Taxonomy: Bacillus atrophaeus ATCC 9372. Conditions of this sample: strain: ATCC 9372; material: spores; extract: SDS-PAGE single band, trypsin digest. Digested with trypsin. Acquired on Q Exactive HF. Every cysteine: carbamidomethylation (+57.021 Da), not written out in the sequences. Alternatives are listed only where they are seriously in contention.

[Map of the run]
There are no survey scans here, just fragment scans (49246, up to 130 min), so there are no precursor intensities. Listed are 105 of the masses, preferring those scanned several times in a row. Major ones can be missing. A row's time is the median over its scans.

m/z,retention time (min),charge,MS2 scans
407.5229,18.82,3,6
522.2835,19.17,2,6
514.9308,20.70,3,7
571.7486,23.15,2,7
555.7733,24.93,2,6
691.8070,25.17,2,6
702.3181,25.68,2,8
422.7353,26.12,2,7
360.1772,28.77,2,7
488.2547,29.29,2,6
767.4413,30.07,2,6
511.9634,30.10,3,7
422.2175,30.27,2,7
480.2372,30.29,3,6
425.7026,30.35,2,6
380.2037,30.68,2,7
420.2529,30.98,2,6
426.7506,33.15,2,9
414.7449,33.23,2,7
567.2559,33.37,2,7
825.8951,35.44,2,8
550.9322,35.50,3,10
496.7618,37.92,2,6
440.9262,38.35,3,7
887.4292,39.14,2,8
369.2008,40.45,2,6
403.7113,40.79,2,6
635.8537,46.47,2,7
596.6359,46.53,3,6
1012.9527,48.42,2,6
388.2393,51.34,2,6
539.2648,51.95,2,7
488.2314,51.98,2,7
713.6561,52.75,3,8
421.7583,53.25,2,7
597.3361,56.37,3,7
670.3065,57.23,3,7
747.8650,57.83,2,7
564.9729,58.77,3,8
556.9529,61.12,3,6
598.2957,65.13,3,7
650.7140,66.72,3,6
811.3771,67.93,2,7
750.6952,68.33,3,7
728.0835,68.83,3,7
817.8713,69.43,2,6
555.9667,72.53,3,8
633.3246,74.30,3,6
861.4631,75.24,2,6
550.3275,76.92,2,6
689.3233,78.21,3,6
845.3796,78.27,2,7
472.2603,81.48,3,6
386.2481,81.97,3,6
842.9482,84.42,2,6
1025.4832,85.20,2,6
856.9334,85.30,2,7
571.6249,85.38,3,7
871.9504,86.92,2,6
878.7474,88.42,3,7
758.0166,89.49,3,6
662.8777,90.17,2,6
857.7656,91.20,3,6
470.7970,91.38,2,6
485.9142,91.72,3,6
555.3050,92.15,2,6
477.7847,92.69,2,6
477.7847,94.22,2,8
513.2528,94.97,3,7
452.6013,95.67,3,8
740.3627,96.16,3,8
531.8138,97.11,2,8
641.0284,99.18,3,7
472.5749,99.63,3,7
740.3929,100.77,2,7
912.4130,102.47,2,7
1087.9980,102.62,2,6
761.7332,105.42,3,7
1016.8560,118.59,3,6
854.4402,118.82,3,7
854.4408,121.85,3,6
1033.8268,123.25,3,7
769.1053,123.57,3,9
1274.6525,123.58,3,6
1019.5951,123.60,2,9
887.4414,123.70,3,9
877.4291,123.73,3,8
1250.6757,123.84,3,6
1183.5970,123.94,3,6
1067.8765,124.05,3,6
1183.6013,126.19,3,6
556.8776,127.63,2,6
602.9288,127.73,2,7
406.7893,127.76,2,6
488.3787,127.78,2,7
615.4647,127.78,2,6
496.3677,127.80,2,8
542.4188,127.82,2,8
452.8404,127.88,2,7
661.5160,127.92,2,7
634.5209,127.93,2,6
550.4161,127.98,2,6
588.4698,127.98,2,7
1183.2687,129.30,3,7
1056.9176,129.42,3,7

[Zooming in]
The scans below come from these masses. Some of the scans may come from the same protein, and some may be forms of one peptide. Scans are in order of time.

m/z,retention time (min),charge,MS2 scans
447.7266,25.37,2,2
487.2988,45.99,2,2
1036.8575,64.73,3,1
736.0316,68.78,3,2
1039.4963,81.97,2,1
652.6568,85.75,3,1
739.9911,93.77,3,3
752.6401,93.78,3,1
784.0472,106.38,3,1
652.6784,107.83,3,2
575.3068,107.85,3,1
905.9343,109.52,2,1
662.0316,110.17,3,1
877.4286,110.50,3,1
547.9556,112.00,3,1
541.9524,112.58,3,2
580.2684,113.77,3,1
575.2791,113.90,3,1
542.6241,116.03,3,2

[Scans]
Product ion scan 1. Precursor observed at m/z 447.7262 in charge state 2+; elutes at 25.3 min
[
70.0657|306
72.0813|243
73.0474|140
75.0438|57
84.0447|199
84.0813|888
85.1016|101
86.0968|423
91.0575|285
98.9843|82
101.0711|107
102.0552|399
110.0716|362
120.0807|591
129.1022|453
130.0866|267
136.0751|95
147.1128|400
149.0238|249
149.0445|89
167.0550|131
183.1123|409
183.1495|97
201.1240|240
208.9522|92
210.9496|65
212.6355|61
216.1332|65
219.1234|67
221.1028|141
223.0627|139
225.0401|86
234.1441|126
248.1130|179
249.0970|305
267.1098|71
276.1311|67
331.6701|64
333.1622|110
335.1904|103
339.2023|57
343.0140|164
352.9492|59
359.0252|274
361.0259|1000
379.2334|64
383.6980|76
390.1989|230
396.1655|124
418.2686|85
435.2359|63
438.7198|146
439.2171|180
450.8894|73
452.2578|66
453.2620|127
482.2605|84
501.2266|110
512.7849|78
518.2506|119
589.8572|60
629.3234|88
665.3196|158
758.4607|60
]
Peak labels: 147.1128 -> y1 +K, 234.1441 -> y2 +S, 335.1904 -> y3 +T, 482.2605 -> y4 +F, 629.3234 -> y5 +F, 383.6980 -> y6++ +H, 129.1022 -> y1-H2O, 130.0866 -> y1-NH3, 216.1332 -> y2-H2O, 248.1130 -> b2-H2O, 249.0970 -> b2-NH3, 396.1655 -> b3-NH3, 101.0711 -> a1, 438.7198 -> p-H2O++, 439.2171 -> p-NH3++, 84.0447 -> imm. Q-NH3, 84.0813 -> imm. K-NH3, 110.0716 -> imm. H, 120.0807 -> imm. F
ID: QHFFTSK (prob. 99%)
From: Oligopeptide ABC transporter ATP-binding protein (BATR1942_03370, A0ABN3Z9S8)

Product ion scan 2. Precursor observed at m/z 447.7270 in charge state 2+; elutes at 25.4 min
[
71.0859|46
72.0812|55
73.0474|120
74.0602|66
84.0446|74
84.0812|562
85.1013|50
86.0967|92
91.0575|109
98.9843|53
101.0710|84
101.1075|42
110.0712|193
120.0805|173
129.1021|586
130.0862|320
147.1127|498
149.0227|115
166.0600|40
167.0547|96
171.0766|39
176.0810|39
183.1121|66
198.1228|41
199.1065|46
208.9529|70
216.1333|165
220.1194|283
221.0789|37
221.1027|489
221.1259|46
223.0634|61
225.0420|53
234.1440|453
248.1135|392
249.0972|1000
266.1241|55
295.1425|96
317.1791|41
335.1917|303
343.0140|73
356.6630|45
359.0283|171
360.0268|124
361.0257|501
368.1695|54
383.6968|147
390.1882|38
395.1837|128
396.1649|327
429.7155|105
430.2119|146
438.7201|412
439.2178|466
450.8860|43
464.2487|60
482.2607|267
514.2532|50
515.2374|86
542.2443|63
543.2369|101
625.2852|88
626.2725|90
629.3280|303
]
Same precursor as scan 1 and at about the same time. Shared peaks include that scan's y1, y2, y3, y4, y5 and y6++.
Peak labels: 147.1127 -> y1 +K, 234.1440 -> y2 +S, 335.1917 -> y3 +T, 482.2607 -> y4 +F, 629.3280 -> y5 +F, 383.6968 -> y6++ +H, 266.1241 -> b2 +QH, 129.1021 -> y1-H2O, 130.0862 -> y1-NH3, 216.1333 -> y2-H2O, 317.1791 -> y3-H2O, 464.2487 -> y4-H2O, 248.1135 -> b2-H2O, 249.0972 -> b2-NH3, 395.1837 -> b3-H2O, 396.1649 -> b3-NH3, 542.2443 -> b4-H2O, 543.2369 -> b4-NH3, 101.0710 -> a1, 438.7201 -> p-H2O++, 295.1425 -> int FF, 74.0602 -> imm. T, 84.0446 -> imm. Q-NH3, 84.0812 -> imm. K-NH3, 101.1075 -> imm. K, 110.0712 -> imm. H, 120.0805 -> imm. F
ID: QHFFTSK (prob. 99%)
From: Oligopeptide ABC transporter ATP-binding protein (BATR1942_03370, A0ABN3Z9S8)

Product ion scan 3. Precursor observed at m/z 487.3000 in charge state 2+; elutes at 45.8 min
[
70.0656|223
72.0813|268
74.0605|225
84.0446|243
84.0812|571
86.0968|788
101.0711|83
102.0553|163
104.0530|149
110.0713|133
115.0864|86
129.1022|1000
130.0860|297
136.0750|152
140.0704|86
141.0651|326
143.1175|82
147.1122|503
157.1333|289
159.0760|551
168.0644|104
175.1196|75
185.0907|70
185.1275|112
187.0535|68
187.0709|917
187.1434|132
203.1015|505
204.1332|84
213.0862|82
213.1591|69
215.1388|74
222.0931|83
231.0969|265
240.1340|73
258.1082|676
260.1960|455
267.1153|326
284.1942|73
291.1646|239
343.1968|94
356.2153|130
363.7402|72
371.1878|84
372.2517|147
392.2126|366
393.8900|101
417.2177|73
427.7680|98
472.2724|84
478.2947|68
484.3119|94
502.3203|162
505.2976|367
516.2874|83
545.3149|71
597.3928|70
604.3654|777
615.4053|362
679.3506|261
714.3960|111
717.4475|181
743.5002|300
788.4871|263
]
Peak labels: 147.1122 -> y1 +K, 260.1960 -> y2 +I, 502.3203 -> y4 +LE, 615.4053 -> y5 +L, 743.5002 -> y6 +K, 372.2517 -> y6++, 231.0969 -> b2 +TE, 472.2724 -> b4 +KL, 714.3960 -> b6 +LE, 129.1022 -> y1-H2O, 130.0860 -> y1-NH3, 484.3119 -> y4-H2O, 597.3928 -> y5-H2O, 363.7402 -> y6-NH3++, 427.7680 -> y7-H2O++, 213.0862 -> b2-H2O, 74.0605 -> a1, 203.1015 -> a2, 478.2947 -> p-H2O++, 356.2153 -> int LLE, 84.0446 -> imm. E-H2O, 84.0812 -> imm. K-NH3, 86.0968 -> imm. L/I, 102.0553 -> imm. E
ID: TEKLLEIK (prob. 99%)
From: Oligopeptide ABC transporter ATP-binding protein (BATR1942_03370, A0ABN3Z9S8)
Another precursor seems to contribute: GEAIVITSGK (2+, m/z 487.78): 187.0709 -> b2, 204.1332 -> y2, 258.1082 -> b3, 291.1646 -> y3, 371.1878 -> b4, 392.2126 -> y4, 505.2976 -> y5, 604.3654 -> y6, 717.4475 -> y7, 788.4871 -> y8

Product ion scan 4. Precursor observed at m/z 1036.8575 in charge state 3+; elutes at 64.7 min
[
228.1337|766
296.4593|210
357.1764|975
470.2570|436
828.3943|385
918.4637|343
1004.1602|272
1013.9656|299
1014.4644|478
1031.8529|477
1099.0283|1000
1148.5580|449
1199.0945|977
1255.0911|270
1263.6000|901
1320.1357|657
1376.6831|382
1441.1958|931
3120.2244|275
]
Peak labels: 1014.4644 -> y9, 828.3943 -> y14++, 1013.9656 -> y17++ +NKE, 1099.0283 -> y19++ +GL, 1148.5580 -> y20++ +V, 1199.0945 -> y21++ +T, 1263.6000 -> y22++ +E, 1320.1357 -> y23++ +L, 1376.6831 -> y24++ +L, 1441.1958 -> y25++ +E, 228.1337 -> b2 +VQ, 357.1764 -> b3 +E, 470.2570 -> b4 +L, 1255.0911 -> y22-NH3++
ID: VQELLETVGLNKEHANRYPHEFSGGQR (prob. 90%)
From: Oligopeptide ABC transporter ATP-binding protein (BATR1942_03370, A0ABN3Z9S8)

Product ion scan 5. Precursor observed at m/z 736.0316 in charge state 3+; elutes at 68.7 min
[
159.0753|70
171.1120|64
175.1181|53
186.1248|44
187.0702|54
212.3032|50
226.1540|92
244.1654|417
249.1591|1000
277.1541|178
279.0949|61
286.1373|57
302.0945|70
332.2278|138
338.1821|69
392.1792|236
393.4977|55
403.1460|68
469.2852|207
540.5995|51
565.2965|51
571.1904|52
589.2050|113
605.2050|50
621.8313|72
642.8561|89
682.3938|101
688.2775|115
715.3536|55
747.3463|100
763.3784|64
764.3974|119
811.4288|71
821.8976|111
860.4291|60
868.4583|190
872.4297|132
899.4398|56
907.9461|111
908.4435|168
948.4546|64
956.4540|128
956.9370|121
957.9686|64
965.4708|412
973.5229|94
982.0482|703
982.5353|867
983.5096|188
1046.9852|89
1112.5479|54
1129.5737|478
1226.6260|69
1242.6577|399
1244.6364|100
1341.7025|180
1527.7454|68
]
Peak labels: 332.2278 -> y3 +GKK, 469.2852 -> y4 +H, 682.3938 -> y6 +NV, 811.4288 -> y7 +E, 868.4583 -> y8 +G, 1129.5737 -> y10 +FN, 565.2965 -> y10++, 1242.6577 -> y11 +L, 621.8313 -> y11++, 1341.7025 -> y12 +V, 764.3974 -> y14++ +GE, 821.8976 -> y15++ +D, 872.4297 -> y16++ +T, 907.9461 -> y17++ +A, 965.4708 -> y18++ +D, 1046.9852 -> y19++ +Y, 277.1541 -> b2 +LY, 392.1792 -> b3 +D, 1112.5479 -> y10-NH3, 899.4398 -> y17-NH3++, 956.4540 -> y18-H2O++, 956.9370 -> y18-NH3++, 249.1591 -> a2, 159.0753 -> int DA-CO, 187.0702 -> int DA, 279.0949 -> int YD, 286.1373 -> int GEV, 302.0945 -> int DGE, 403.1460 -> int DATD, 908.4435 -> y17++ iso1
ID: LYDATDGEVLFNGENVHGKK (prob. 99%)
From: Oligopeptide ABC transporter ATP-binding protein (BATR1942_03370, A0ABN3Z9S8)

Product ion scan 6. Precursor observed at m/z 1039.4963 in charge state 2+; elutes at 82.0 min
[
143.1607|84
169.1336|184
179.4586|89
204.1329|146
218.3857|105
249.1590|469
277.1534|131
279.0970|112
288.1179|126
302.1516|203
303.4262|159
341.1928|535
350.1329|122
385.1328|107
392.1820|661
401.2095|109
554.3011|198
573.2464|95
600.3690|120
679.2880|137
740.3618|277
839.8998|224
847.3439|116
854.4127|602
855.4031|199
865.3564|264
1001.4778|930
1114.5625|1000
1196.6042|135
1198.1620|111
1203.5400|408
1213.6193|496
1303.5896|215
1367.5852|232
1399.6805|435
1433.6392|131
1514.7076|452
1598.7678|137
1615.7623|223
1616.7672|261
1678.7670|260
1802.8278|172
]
Compared with scan 5, the neutral mass is about 128.09 Da lighter. The peaks in common include scan 5's b2 and b3. Moved by the same mass: that scan's y3 to 204.1329 (y2 here), y4 to 341.1928 (y3 here), y6 to 554.3011 (y5 here), y8 to 740.3618 (y7 here), y10 to 1001.4778 (y9 here).
Peak labels: 204.1329 -> y2 +GK, 341.1928 -> y3 +H, 554.3011 -> y5 +NV, 740.3618 -> y7 +GE, 854.4127 -> y8 +N, 1001.4778 -> y9 +F, 1114.5625 -> y10 +L, 1213.6193 -> y11 +V, 1399.6805 -> y13 +GE, 1514.7076 -> y14 +D, 1615.7623 -> y15 +T, 277.1534 -> b2 +LY, 392.1820 -> b3 +D, 679.2880 -> b6 +ATD, 865.3564 -> b8 +GE, 1196.6042 -> y11-NH3, 1598.7678 -> y15-NH3, 847.3439 -> b8-H2O, 249.1590 -> a2, 279.0970 -> int YD, 288.1179 -> int DAT, 350.1329 -> int YDA, 1616.7672 -> y15 iso1
ID: LYDATDGEVLFNGENVHGK (prob. 99%)
From: Oligopeptide ABC transporter ATP-binding protein (BATR1942_03370, A0ABN3Z9S8)

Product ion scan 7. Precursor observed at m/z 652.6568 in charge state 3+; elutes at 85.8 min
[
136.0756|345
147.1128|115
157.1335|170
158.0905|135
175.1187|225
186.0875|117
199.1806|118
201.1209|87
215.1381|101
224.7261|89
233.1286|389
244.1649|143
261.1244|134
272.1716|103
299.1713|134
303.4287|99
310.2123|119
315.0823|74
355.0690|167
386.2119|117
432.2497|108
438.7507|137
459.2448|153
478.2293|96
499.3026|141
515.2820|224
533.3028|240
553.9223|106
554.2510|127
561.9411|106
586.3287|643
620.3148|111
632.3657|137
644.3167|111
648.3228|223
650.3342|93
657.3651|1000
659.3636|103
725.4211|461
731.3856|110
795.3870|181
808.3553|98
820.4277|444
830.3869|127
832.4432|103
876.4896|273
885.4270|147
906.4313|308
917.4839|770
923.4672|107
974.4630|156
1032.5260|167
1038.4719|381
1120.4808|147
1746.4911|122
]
Peak labels: 175.1187 -> y1 +R, 272.1716 -> y2 +P, 386.2119 -> y3 +N, 499.3026 -> y4 +L, 586.3287 -> y5 +S, 657.3651 -> y6 +A, 820.4277 -> y7 +Y, 917.4839 -> y8 +P, 459.2448 -> y8++, 648.3228 -> b5, 795.3870 -> b6 +F, 1038.4719 -> b8 +QD, 158.0905 -> y1-NH3, 731.3856 -> b6-CH4SO, 201.1209 -> int SL, 233.1286 -> int PY-CO, 261.1244 -> int PY, 136.0756 -> imm. Y
ID: KM[Oxidation]QMIFQDPYASLNPR selected as M+1 (prob. 50%) or KMQM[Oxidation]IFQDPYASLNPR selected as M+1 (prob. 50%)
From: Oligopeptide ABC transporter ATP-binding protein (BATR1942_03370, A0ABN3Z9S8)

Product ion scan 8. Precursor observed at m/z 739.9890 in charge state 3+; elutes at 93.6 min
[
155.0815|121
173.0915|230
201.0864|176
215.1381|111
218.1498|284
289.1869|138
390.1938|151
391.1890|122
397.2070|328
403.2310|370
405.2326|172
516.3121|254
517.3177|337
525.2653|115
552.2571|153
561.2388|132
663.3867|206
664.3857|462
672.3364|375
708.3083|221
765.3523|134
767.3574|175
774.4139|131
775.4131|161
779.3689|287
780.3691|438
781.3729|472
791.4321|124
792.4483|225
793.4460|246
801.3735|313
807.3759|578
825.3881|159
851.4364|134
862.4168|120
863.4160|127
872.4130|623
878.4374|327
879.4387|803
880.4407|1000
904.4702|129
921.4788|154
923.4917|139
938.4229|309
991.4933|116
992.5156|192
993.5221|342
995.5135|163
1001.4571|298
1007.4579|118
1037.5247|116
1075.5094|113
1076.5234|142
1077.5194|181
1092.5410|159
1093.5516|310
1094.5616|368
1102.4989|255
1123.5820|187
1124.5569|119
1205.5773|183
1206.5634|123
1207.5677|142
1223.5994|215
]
Peak labels: 397.2070 -> y3 +SYK, 525.2653 -> y4 +Q, 672.3364 -> y5 +F, 801.3735 -> y6 +E, 872.4130 -> y7 +A, 1001.4571 -> y8 +E, 1102.4989 -> y9 +T, 201.0864 -> b2 +EA, 825.3881 -> b8, 561.2388 -> b6-H2O, 708.3083 -> b7-H2O, 807.3759 -> b8-H2O, 938.4229 -> b9-H2O, 173.0915 -> a2
ID: EASPGHFVMCTEAEFQSYK (prob. 99%)
From: Oligopeptide ABC transporter ATP-binding protein (BATR1942_03370, A0ABN3Z9S8)

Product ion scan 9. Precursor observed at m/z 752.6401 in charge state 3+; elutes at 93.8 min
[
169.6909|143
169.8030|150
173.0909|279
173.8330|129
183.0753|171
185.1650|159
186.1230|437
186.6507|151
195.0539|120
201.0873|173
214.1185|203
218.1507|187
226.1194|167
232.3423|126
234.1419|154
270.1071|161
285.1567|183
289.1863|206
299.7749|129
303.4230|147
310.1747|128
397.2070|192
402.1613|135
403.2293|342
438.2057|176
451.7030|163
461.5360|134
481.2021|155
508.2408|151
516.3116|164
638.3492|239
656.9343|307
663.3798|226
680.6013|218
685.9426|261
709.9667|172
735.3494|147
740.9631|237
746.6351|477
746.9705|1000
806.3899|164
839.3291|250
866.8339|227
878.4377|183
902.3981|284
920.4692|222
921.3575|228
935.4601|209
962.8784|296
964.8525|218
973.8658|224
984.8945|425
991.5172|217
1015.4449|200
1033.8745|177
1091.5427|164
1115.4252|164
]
Peak labels: 310.1747 -> y2 +YK, 397.2070 -> y3 +S, 839.3291 -> y6 +E[Cation:Ca]FQ, 984.8945 -> y16++, 656.9343 -> y16+++, 685.9426 -> y17+++ +S, 201.0873 -> b2 +EA, 973.8658 -> b17++, 508.2408 -> y4-NH3, 183.0753 -> b2-H2O, 270.1071 -> b3-H2O, 921.3575 -> b16-H2O++, 964.8525 -> b17-H2O++, 173.0909 -> a2, 746.6351 -> p-H2O+++, 746.9705 -> p-NH3+++
ID: EASPGHFVMCTEAEFQSYK, carrying a calcium ion in place of two protons (+37.947 Da) at an undetermined site (prob. 40%)
From: Oligopeptide ABC transporter ATP-binding protein (BATR1942_03370, A0ABN3Z9S8), if the peptide is right

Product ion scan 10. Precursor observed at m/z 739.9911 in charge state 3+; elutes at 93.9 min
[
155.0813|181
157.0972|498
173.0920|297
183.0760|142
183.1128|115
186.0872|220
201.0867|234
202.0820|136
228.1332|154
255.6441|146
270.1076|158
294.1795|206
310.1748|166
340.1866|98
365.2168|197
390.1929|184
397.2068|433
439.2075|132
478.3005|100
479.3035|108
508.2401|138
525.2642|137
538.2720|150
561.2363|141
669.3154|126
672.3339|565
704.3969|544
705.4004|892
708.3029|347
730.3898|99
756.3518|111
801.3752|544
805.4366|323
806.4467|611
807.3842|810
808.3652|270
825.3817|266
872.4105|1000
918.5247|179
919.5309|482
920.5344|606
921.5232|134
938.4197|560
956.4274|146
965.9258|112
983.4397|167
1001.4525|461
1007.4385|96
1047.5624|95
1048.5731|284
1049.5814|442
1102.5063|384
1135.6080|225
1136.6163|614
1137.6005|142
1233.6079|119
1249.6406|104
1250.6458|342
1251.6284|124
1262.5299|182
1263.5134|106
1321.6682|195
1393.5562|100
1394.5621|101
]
Same precursor as scan 8 and at about the same time. Shared peaks include scan 8's b8, y3, y4, y5, y6, y7, y8 and y9.
Peak labels: 310.1748 -> y2 +YK, 397.2068 -> y3 +S, 525.2642 -> y4 +Q, 672.3339 -> y5 +F, 801.3752 -> y6 +E, 872.4105 -> y7 +A, 1001.4525 -> y8 +E, 1102.5063 -> y9 +T, 1262.5299 -> y10 +C, 965.9258 -> y16++, 201.0867 -> b2 +EA, 825.3817 -> b8, 956.4274 -> b9 +M, 508.2401 -> y4-NH3, 983.4397 -> y8-H2O, 183.0760 -> b2-H2O, 270.1076 -> b3-H2O, 561.2363 -> b6-H2O, 708.3029 -> b7-H2O, 938.4197 -> b9-H2O, 173.0920 -> a2, 155.0813 -> int PG, 439.2075 -> int PGHF, 538.2720 -> int PGHFV, 669.3154 -> int PGHFVM
ID: EASPGHFVMCTEAEFQSYK (prob. 99%)
From: Oligopeptide ABC transporter ATP-binding protein (BATR1942_03370, A0ABN3Z9S8)

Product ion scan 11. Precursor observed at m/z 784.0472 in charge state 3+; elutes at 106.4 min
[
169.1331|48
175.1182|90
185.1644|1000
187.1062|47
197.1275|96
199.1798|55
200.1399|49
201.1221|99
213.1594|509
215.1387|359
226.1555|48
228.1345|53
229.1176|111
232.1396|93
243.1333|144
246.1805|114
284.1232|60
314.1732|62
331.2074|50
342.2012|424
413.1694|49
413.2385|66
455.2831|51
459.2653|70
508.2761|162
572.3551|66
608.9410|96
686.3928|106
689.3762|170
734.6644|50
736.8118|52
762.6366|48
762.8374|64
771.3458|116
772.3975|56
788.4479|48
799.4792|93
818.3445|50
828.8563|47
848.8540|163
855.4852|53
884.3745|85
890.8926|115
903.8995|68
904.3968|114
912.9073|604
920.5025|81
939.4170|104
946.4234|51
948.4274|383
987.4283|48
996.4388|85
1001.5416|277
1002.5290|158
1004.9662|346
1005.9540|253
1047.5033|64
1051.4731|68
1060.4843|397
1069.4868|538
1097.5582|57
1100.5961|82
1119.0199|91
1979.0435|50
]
Peak labels: 508.2761 -> y4, 771.3458 -> y12++, 828.8563 -> y13++ +D, 912.9073 -> y15++ +PA, 948.4274 -> y16++ +A, 1004.9662 -> y17++ +L, 1069.4868 -> y18++ +E, 1119.0199 -> y19++ +V, 213.1594 -> b2 +LV, 342.2012 -> b3 +E, 455.2831 -> b4 +L, 762.8374 -> y12-NH3++, 903.8995 -> y15-H2O++, 904.3968 -> y15-NH3++, 939.4170 -> y16-H2O++, 996.4388 -> y17-NH3++, 1060.4843 -> y18-H2O++, 185.1644 -> a2, 201.1221 -> int VE-CO, 215.1387 -> int EL-CO, 229.1176 -> int VE, 243.1333 -> int EL, 284.1232 -> int PAD, 413.2385 -> int VELA
ID: LVELAPADELYENPLHPYTK, carrying a calcium ion in place of two protons (+37.947 Da) at an undetermined site (prob. 40%)
From: Oligopeptide ABC transporter ATP-binding protein (BATR1942_03370, A0ABN3Z9S8), if the peptide is right

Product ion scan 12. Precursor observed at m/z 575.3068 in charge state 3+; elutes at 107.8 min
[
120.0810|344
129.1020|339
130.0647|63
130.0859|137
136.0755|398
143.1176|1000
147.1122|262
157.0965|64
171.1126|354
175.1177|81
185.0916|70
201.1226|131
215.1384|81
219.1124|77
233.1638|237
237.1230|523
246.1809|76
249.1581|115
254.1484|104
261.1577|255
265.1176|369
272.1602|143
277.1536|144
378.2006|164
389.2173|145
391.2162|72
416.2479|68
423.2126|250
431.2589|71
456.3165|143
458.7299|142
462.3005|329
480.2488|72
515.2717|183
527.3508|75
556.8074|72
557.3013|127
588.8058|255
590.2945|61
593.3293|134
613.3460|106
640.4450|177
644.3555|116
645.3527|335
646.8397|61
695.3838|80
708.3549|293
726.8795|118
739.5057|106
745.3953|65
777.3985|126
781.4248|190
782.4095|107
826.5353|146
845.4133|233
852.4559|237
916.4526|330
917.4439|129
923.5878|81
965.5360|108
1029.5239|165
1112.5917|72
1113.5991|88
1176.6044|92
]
Peak labels: 147.1122 -> y1 +K, 246.1809 -> y2 +V, 480.2488 -> y4 +SM[Oxidation], 593.3293 -> y5 +L, 708.3549 -> y6 +D, 845.4133 -> y7 +H, 423.2126 -> y7++, 916.4526 -> y8 +A, 458.7299 -> y8++, 1029.5239 -> y9 +I, 515.2717 -> y9++, 1176.6044 -> y10 +F, 588.8058 -> y10++, 645.3527 -> y11++ +L, 726.8795 -> y12++ +Y, 777.3985 -> y13++ +T, 171.1126 -> b2 +GL, 272.1602 -> b3 +T, 695.3838 -> b6 +YLF, 129.1020 -> y1-H2O, 130.0859 -> y1-NH3, 416.2479 -> y4-CH4SO, 644.3555 -> y6-CH4SO, 852.4559 -> y8-CH4SO, 965.5360 -> y9-CH4SO, 556.8074 -> y10-CH4SO++, 613.3460 -> y11-CH4SO++, 254.1484 -> b3-H2O, 143.1176 -> a2, 201.1226 -> int LS, 215.1384 -> int LT, 233.1638 -> int LF-CO, 237.1230 -> int TY-CO, 249.1581 -> int YL-CO, 261.1577 -> int LF, 265.1176 -> int TY, 277.1536 -> int YL, 378.2006 -> int LTY, 120.0810 -> imm. F, 136.0755 -> imm. Y
ID: GLTYLFIAHDLSM[Oxidation]VK (prob. 99%)
From: Oligopeptide ABC transporter ATP-binding protein (BATR1942_03370, A0ABN3Z9S8)

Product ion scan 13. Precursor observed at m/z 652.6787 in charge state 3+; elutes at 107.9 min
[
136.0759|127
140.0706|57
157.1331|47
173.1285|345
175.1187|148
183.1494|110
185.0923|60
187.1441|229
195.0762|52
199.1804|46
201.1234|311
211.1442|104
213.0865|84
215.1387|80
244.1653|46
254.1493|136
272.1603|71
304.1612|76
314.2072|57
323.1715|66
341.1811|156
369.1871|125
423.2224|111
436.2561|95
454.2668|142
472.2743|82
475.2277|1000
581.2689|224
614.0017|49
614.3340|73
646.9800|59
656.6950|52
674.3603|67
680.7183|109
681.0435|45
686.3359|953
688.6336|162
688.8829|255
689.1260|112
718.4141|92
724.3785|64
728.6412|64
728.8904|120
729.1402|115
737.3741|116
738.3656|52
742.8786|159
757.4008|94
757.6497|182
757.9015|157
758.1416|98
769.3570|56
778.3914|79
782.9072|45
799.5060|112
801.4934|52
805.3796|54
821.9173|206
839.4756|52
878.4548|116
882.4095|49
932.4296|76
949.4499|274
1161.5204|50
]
Peak labels: 175.1187 -> y1 +R, 737.3741 -> y5, 369.1871 -> y5++, 949.4499 -> y7 +PD, 475.2277 -> y7++, 1161.5204 -> y9 +PD, 581.2689 -> y9++, 686.3359 -> y11++ +PL, 742.8786 -> y12++ +I, 778.3914 -> y13++ +A, 821.9173 -> y14++ +S, 878.4548 -> y15++ +L, 201.1234 -> b2 +SL, 314.2072 -> b3 +L, 472.2743 -> b5 +SA, 932.4296 -> y7-NH3, 454.2668 -> b5-H2O, 173.1285 -> a2, 183.1494 -> int IP-CO, 185.0923 -> int PD-CO, 211.1442 -> int IP, 213.0865 -> int PD, 254.1493 -> int LSA-H2O, 272.1603 -> int LSA, 423.2224 -> int PLPD, 136.0759 -> imm. Y
ID: SLLSAIPLPDPDYERNR (prob. 99%)
From: Oligopeptide ABC transporter ATP-binding protein (BATR1942_03370, A0ABN3Z9S8)

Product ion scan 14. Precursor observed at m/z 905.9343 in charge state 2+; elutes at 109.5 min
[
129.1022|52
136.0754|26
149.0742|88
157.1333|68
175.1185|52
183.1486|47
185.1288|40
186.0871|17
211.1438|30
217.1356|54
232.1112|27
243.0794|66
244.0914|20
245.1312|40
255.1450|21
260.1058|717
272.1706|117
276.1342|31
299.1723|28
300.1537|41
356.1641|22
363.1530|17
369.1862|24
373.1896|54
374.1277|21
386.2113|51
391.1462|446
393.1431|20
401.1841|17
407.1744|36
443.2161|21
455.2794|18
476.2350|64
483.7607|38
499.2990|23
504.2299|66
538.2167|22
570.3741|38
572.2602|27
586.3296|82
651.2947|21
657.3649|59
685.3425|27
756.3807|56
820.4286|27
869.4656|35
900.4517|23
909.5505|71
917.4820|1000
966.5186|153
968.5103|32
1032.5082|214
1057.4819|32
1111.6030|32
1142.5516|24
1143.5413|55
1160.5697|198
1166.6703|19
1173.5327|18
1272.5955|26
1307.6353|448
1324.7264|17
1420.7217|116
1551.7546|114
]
Peak labels: 175.1185 -> y1 +R, 272.1706 -> y2 +P, 386.2113 -> y3 +N, 499.2990 -> y4 +L, 586.3296 -> y5 +S, 657.3649 -> y6 +A, 820.4286 -> y7 +Y, 917.4820 -> y8 +P, 1032.5082 -> y9 +D, 1160.5697 -> y10 +Q, 1307.6353 -> y11 +F, 1420.7217 -> y12 +I, 1551.7546 -> y13 +M, 260.1058 -> b2 +MQ, 391.1462 -> b3 +M, 504.2299 -> b4 +I, 651.2947 -> b5 +F, 255.1450 -> y2-NH3, 369.1862 -> y3-NH3, 900.4517 -> y8-NH3, 1142.5516 -> y10-H2O, 1143.5413 -> y10-NH3, 243.0794 -> b2-NH3, 232.1112 -> a2, 363.1530 -> a3, 476.2350 -> a4, 217.1356 -> int MI-CO, 244.0914 -> int QD, 245.1312 -> int MI, 276.1342 -> int FQ, 373.1896 -> int QMI, 136.0754 -> imm. Y
ID: MQMIFQDPYASLNPR (prob. 99%)
From: Oligopeptide ABC transporter ATP-binding protein (BATR1942_03370, A0ABN3Z9S8)

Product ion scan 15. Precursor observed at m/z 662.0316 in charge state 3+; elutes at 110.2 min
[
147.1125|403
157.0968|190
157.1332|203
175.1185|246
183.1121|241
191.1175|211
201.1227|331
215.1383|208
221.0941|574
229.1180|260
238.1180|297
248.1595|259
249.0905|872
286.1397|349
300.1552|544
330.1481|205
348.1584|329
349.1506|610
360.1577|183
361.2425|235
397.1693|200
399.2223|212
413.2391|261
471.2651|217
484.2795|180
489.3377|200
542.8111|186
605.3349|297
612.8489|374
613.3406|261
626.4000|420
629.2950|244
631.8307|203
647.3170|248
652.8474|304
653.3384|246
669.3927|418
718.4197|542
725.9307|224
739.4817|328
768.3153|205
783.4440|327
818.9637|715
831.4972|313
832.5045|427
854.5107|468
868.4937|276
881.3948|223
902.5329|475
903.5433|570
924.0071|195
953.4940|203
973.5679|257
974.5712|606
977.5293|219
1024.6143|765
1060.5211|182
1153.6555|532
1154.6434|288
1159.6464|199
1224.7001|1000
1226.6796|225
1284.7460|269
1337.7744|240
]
Peak labels: 147.1125 -> y1 +K, 248.1595 -> y2 +T, 361.2425 -> y3 +L, 489.3377 -> y4 +K, 626.4000 -> y5 +H, 739.4817 -> y6 +I, 854.5107 -> y7 +D, 1024.6143 -> y9 +GL, 1153.6555 -> y10 +E, 1224.7001 -> y11 +A, 612.8489 -> y11++, 1337.7744 -> y12 +I, 669.3927 -> y12++, 725.9307 -> y13++ +I, 783.4440 -> y14++ +D, 818.9637 -> y15++ +A, 868.4937 -> y16++ +V, 249.0905 -> b2 +M[Oxidation]T, 348.1584 -> b3 +V, 330.1481 -> b3-H2O, 629.2950 -> b6-H2O, 953.4940 -> b10-CH4SO, 221.0941 -> a2, 183.1121 -> int TV-H2O, 201.1227 -> int TV, 215.1383 -> int LT, 229.1180 -> int DI, 286.1397 -> int VAD, 300.1552 -> int ADI, 399.2223 -> int VADI, 413.2391 -> int ADII
ID: M[Oxidation]TVADIIAEGLDIHKLTK (prob. 99%)
From: Oligopeptide ABC transporter ATP-binding protein (BATR1942_03370, A0ABN3Z9S8)

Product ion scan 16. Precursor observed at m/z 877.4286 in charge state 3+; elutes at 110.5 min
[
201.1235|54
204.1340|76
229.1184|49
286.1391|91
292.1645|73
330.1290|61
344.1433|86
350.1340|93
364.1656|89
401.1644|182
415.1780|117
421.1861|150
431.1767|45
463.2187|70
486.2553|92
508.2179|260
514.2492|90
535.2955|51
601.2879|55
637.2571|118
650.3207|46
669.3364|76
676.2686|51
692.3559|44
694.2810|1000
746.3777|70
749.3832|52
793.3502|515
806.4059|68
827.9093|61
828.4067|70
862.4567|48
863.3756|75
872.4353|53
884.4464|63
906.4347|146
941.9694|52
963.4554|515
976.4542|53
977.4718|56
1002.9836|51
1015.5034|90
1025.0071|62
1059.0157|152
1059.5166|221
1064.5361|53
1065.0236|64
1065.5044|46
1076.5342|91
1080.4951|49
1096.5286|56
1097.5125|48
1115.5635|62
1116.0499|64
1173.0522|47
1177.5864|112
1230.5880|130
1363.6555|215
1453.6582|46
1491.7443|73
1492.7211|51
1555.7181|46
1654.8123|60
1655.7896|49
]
Peak labels: 204.1340 -> y2 +GK, 364.1656 -> y3 +C, 421.1861 -> y4 +G, 508.2179 -> y5 +S, 637.2571 -> y6 +E, 694.2810 -> y7 +G, 793.3502 -> y8 +V, 906.4347 -> y9 +L, 963.4554 -> y10 +G, 1076.5342 -> y11 +L, 1177.5864 -> y12 +T, 1363.6555 -> y14 +GE, 1491.7443 -> y15 +K, 746.3777 -> y15++, 1654.8123 -> y16 +Y, 827.9093 -> y16++, 884.4464 -> y17++ +I, 941.9694 -> y18++ +D, 1015.5034 -> y19++ +F, 1059.0157 -> y20++ +S, 1115.5635 -> y21++ +L, 1230.5880 -> y23++ +DD, 286.1391 -> b3 +AVD, 401.1644 -> b4 +D, 514.2492 -> b5 +L, 601.2879 -> b6 +S, 863.3756 -> b8 +FD, 976.4542 -> b9 +I, 676.2686 -> y7-H2O, 1059.5166 -> y11-NH3, 1096.5286 -> b21-H2O++, 486.2553 -> a5, 201.1235 -> int LS, 229.1184 -> int DL, 292.1645 -> int YK, 330.1290 -> int VDD, 344.1433 -> int DDL, 350.1340 -> int SFD, 431.1767 -> int DDLS, 463.2187 -> int DLSF, 828.4067 -> y16++ iso1
ID: AVDDLSFDIYKGETLGLVGESGCGK (prob. 99%)
From: Oligopeptide ABC transporter ATP-binding protein (BATR1942_03370, A0ABN3Z9S8)

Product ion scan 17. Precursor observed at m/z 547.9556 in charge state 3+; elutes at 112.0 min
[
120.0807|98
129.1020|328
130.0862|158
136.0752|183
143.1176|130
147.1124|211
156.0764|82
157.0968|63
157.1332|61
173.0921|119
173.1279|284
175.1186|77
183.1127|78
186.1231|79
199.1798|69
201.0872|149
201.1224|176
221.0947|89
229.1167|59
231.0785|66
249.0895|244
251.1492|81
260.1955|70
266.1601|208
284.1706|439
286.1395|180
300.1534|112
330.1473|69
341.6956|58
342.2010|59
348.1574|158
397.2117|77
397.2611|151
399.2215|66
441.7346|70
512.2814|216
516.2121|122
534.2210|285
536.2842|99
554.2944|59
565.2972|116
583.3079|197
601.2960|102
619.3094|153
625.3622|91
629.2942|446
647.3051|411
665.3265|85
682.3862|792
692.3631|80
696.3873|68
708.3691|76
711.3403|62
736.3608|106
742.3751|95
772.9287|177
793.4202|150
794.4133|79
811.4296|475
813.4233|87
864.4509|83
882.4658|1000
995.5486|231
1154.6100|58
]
Compared with scan 15, this peptide measures about 342.23 Da lighter. Recurring here: that scan's b2, b3 and y1. Shifted by that mass: that scan's y5 to 284.1706 (y2 here), y7 to 512.2814 (y4 here), y9 to 682.3862 (y6 here), y10 to 811.4296 (y7 here), y11 to 882.4658 (y8 here).
Peak labels: 147.1124 -> y1 +K, 284.1706 -> y2 +H, 512.2814 -> y4 +DI, 625.3622 -> y5 +L, 682.3862 -> y6 +G, 341.6956 -> y6++, 811.4296 -> y7 +E, 882.4658 -> y8 +A, 441.7346 -> y8++, 995.5486 -> y9 +I, 249.0895 -> b2 +M[Oxidation]T, 348.1574 -> b3 +V, 534.2210 -> b5 +AD, 647.3051 -> b6 +I, 129.1020 -> y1-H2O, 130.0862 -> y1-NH3, 266.1601 -> y2-H2O, 793.4202 -> y7-H2O, 397.2117 -> y7-H2O++, 864.4509 -> y8-H2O, 231.0785 -> b2-H2O, 330.1473 -> b3-H2O, 516.2121 -> b5-H2O, 583.3079 -> b6-CH4SO, 629.2942 -> b6-H2O, 696.3873 -> b7-CH4SO, 742.3751 -> b7-H2O, 221.0947 -> a2, 619.3094 -> a6, 173.0921 -> int AE-CO, 173.1279 -> int TV-CO, 183.1127 -> int TV-H2O, 201.0872 -> int AE, 201.1224 -> int TV, 229.1167 -> int DI, 251.1492 -> int IH, 286.1395 -> int VAD, 300.1534 -> int ADI, 342.2010 -> int DII, 399.2215 -> int VADI
ID: M[Oxidation]TVADIIAEGLDIHK (prob. 99%)
From: Oligopeptide ABC transporter ATP-binding protein (BATR1942_03370, A0ABN3Z9S8)

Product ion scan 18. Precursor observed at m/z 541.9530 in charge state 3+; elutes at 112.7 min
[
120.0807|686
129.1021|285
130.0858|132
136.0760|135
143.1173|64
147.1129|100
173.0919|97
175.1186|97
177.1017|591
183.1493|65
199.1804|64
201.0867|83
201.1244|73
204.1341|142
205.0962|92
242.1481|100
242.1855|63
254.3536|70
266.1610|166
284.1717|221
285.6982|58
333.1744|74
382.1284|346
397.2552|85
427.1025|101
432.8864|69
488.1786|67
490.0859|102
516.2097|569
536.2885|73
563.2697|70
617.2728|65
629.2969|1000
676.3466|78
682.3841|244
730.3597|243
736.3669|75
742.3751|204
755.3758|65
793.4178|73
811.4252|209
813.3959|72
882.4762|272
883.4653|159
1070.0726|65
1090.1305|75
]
Against scan 17, this peptide measures about 18.01 Da lighter. Recurring here: scan 17's y1, y2, y6, y7 and y8. Shifted by that mass: scan 17's b5 to 516.2097, b6 to 629.2969.
Peak labels: 147.1129 -> y1 +K, 284.1717 -> y2 +H, 397.2552 -> y3 +I, 682.3841 -> y6 +GLD, 811.4252 -> y7 +E, 882.4762 -> y8 +A, 516.2097 -> b5, 629.2969 -> b6 +I, 742.3751 -> b7 +I, 129.1021 -> y1-H2O, 130.0858 -> y1-NH3, 266.1610 -> y2-H2O, 793.4178 -> y7-H2O, 730.3597 -> b14-H2O++, 173.0919 -> int AE-CO, 201.0867 -> int AE, 201.1244 -> int TV
ID: M[Oxidation]TVAD[Dehydrated]IIAEGLDIHK (prob. 55%) or M[Oxidation]T[Dehydrated]VADIIAEGLDIHK (prob. 35%)
From: Oligopeptide ABC transporter ATP-binding protein (BATR1942_03370, A0ABN3Z9S8)

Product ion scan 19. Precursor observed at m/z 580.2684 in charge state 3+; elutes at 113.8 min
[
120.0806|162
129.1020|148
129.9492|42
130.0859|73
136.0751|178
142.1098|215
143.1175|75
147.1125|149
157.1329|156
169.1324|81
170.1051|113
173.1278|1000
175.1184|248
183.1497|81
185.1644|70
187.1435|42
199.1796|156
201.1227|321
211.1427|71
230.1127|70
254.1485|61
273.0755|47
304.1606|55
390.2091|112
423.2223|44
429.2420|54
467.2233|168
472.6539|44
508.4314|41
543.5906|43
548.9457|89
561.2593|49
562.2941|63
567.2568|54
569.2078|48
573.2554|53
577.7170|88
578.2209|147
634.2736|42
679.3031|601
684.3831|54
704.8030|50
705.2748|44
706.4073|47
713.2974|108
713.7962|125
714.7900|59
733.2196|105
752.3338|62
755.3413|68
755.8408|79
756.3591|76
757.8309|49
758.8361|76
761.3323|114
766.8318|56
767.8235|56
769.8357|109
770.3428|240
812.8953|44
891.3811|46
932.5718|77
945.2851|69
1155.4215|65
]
Relative to scan 13, this peptide measures about 217.23 Da lighter. The peaks in common include that scan's b2 and y1. Shifted by that mass, divided by the ion's charge: that scan's y9++ to 472.6539 (y7++ here), y11++ to 577.7170 (y9++ here), y14++ to 713.2974 (y12++ here), y15++ to 769.8357 (y13++ here).
Peak labels: 175.1184 -> y1 +R, 304.1606 -> y2 +E, 467.2233 -> y3 +Y, 679.3031 -> y5 +PD, 472.6539 -> y7++ +PD[Cation:Fe], 577.7170 -> y9++ +PL, 713.2974 -> y12++ +SAI, 769.8357 -> y13++ +L, 201.1227 -> b2 +SL, 569.2078 -> y9-NH3++, 173.1278 -> a2, 183.1497 -> int IP-CO, 211.1427 -> int IP, 136.0751 -> imm. Y, 713.7962 -> y12++ iso1
ID: SLLSAIPLPDPDYER with an iron(III) ion in place of three protons (+52.911 Da); the site is not settled (prob. 90%)
From: Oligopeptide ABC transporter ATP-binding protein (BATR1942_03370, A0ABN3Z9S8)

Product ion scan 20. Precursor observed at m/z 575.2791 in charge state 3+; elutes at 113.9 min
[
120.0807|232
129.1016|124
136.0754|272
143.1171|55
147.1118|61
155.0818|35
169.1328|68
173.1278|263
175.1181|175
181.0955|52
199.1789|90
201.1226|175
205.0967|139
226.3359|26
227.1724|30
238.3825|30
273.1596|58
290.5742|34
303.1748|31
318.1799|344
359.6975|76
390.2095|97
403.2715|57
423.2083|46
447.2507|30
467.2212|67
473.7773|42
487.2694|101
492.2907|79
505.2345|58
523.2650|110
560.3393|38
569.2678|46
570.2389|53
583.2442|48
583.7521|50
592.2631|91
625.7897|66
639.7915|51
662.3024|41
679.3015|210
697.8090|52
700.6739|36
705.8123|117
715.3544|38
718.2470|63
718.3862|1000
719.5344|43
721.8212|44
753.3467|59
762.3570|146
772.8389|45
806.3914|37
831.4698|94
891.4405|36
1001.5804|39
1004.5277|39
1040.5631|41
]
Relative to scan 19, this peptide measures about 14.97 Da lighter. Shared peaks include that scan's b2, y1, y3 and y5. Moved by the same mass, divided by the ion's charge: that scan's y9++ to 570.2389, y12++ to 705.8123, y13++ to 762.3570.
Peak labels: 175.1181 -> y1 +R, 467.2212 -> y3 +YE, 679.3015 -> y5 +PD, 570.2389 -> y9++, 662.3024 -> y11++ +AI, 705.8123 -> y12++ +S, 762.3570 -> y13++ +L, 201.1226 -> b2 +SL, 753.3467 -> y13-H2O++, 173.1278 -> a2, 569.2678 -> p-H2O+++, 136.0754 -> imm. Y
ID: SLLSAIPLPDPDYER with a calcium ion in place of two protons (+37.947 Da) (unlocalised) (prob. 90%)
From: Oligopeptide ABC transporter ATP-binding protein (BATR1942_03370, A0ABN3Z9S8)

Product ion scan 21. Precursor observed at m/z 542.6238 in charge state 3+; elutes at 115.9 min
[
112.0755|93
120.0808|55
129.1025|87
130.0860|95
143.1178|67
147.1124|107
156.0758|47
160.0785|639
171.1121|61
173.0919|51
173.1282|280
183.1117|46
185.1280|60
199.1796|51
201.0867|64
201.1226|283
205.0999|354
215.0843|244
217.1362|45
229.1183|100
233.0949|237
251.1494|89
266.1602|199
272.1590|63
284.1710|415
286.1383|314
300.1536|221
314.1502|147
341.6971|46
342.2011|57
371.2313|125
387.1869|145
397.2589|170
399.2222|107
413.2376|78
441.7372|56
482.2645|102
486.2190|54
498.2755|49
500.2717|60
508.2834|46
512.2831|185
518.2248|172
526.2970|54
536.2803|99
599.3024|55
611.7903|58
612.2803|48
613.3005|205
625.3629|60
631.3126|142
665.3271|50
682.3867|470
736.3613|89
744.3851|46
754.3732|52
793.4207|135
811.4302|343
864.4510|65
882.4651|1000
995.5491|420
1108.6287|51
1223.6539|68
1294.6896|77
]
Relative to scan 17, the neutral mass is about 16.00 Da lighter. Recurring here: scan 17's y4, y5, y6, y6++, y7, y8, y8++ and y9. Moved by the same mass: that scan's b2 to 233.0949, b5 to 518.2248, b6 to 631.3126.
Peak labels: 147.1124 -> y1 +K, 284.1710 -> y2 +H, 397.2589 -> y3 +I, 512.2831 -> y4 +D, 625.3629 -> y5 +L, 682.3867 -> y6 +G, 341.6971 -> y6++, 811.4302 -> y7 +E, 882.4651 -> y8 +A, 441.7372 -> y8++, 995.5491 -> y9 +I, 498.2755 -> y9++, 1108.6287 -> y10 +I, 1223.6539 -> y11 +D, 1294.6896 -> y12 +A, 233.0949 -> b2 +MT, 518.2248 -> b5 +VAD, 631.3126 -> b6 +I, 744.3851 -> b7 +I, 129.1025 -> y1-H2O, 130.0860 -> y1-NH3, 266.1602 -> y2-H2O, 793.4207 -> y7-H2O, 864.4510 -> y8-H2O, 215.0843 -> b2-H2O, 314.1502 -> b3-H2O, 613.3005 -> b6-H2O, 205.0999 -> a2, 143.1178 -> int VA-CO, 171.1121 -> int VA, 173.0919 -> int AE-CO, 173.1282 -> int TV-CO, 183.1117 -> int TV-H2O, 185.1280 -> int IA, 201.0867 -> int AE, 201.1226 -> int TV, 229.1183 -> int DI, 251.1494 -> int IH, 272.1590 -> int TVA, 286.1383 -> int VAD, 300.1536 -> int ADI, 342.2011 -> int DII, 387.1869 -> int TVAD, 399.2222 -> int VADI, 413.2376 -> int ADII
ID: MTVADIIAEGLDIHK (prob. 99%)
From: Oligopeptide ABC transporter ATP-binding protein (BATR1942_03370, A0ABN3Z9S8)

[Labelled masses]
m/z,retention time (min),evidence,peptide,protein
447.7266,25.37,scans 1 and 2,QHFFTSK,Oligopeptide ABC transporter ATP-binding protein (A0ABN3Z9S8)
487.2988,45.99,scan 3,TEKLLEIK,Oligopeptide ABC transporter ATP-binding protein (A0ABN3Z9S8)
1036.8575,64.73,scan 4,VQELLETVGLNKEHANRYPHEFSGGQR,Oligopeptide ABC transporter ATP-binding protein (A0ABN3Z9S8)
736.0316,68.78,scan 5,LYDATDGEVLFNGENVHGKK,Oligopeptide ABC transporter ATP-binding protein (A0ABN3Z9S8)
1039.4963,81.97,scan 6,LYDATDGEVLFNGENVHGK,Oligopeptide ABC transporter ATP-binding protein (A0ABN3Z9S8)
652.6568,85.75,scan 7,KM[Oxidation]QMIFQDPYASLNPR selected as M+1 (site uncertain),Oligopeptide ABC transporter ATP-binding protein (A0ABN3Z9S8)
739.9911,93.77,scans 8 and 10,EASPGHFVMCTEAEFQSYK,Oligopeptide ABC transporter ATP-binding protein (A0ABN3Z9S8)
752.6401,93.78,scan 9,"EASPGHFVMCTEAEFQSYK plus a calcium ion in place of two protons (+37.947 Da), site not determined (only a guess)","Oligopeptide ABC transporter ATP-binding protein (A0ABN3Z9S8), if the peptide is right"
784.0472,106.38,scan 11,LVELAPADELYENPLHPYTK with a calcium ion in place of two protons (+37.947 Da); the site is not settled (only a guess),"Oligopeptide ABC transporter ATP-binding protein (A0ABN3Z9S8), if the peptide is right"
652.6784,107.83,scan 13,SLLSAIPLPDPDYERNR,Oligopeptide ABC transporter ATP-binding protein (A0ABN3Z9S8)
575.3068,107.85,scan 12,GLTYLFIAHDLSM[Oxidation]VK,Oligopeptide ABC transporter ATP-binding protein (A0ABN3Z9S8)
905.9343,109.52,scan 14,MQMIFQDPYASLNPR,Oligopeptide ABC transporter ATP-binding protein (A0ABN3Z9S8)
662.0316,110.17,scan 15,M[Oxidation]TVADIIAEGLDIHKLTK,Oligopeptide ABC transporter ATP-binding protein (A0ABN3Z9S8)
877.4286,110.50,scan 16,AVDDLSFDIYKGETLGLVGESGCGK,Oligopeptide ABC transporter ATP-binding protein (A0ABN3Z9S8)
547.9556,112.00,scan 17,M[Oxidation]TVADIIAEGLDIHK,Oligopeptide ABC transporter ATP-binding protein (A0ABN3Z9S8)
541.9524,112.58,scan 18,M[Oxidation]TVAD[Dehydrated]IIAEGLDIHK (site uncertain),Oligopeptide ABC transporter ATP-binding protein (A0ABN3Z9S8)
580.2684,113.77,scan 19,"SLLSAIPLPDPDYER plus an iron(III) ion in place of three protons (+52.911 Da), site not determined",Oligopeptide ABC transporter ATP-binding protein (A0ABN3Z9S8)
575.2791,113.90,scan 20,SLLSAIPLPDPDYER with a calcium ion in place of two protons (+37.947 Da); the site is not settled,Oligopeptide ABC transporter ATP-binding protein (A0ABN3Z9S8)
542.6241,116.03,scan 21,MTVADIIAEGLDIHK,Oligopeptide ABC transporter ATP-binding protein (A0ABN3Z9S8)

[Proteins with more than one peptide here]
- Scans 1, 2, 3, 4, 5, 6, 7, 8, 10, 12, 13, 14, 15, 16, 17, 18, 19, 20 and 21: 14 peptides of Oligopeptide ABC transporter ATP-binding protein (BATR1942_03370, A0ABN3Z9S8). These scans cover residues 2-9, 13-19, 24-48, 58-77, 88-121, 130-156, 201-215, 249-265 and 287-305 of its 305 residues. Scans 9 and 11 may belong here too.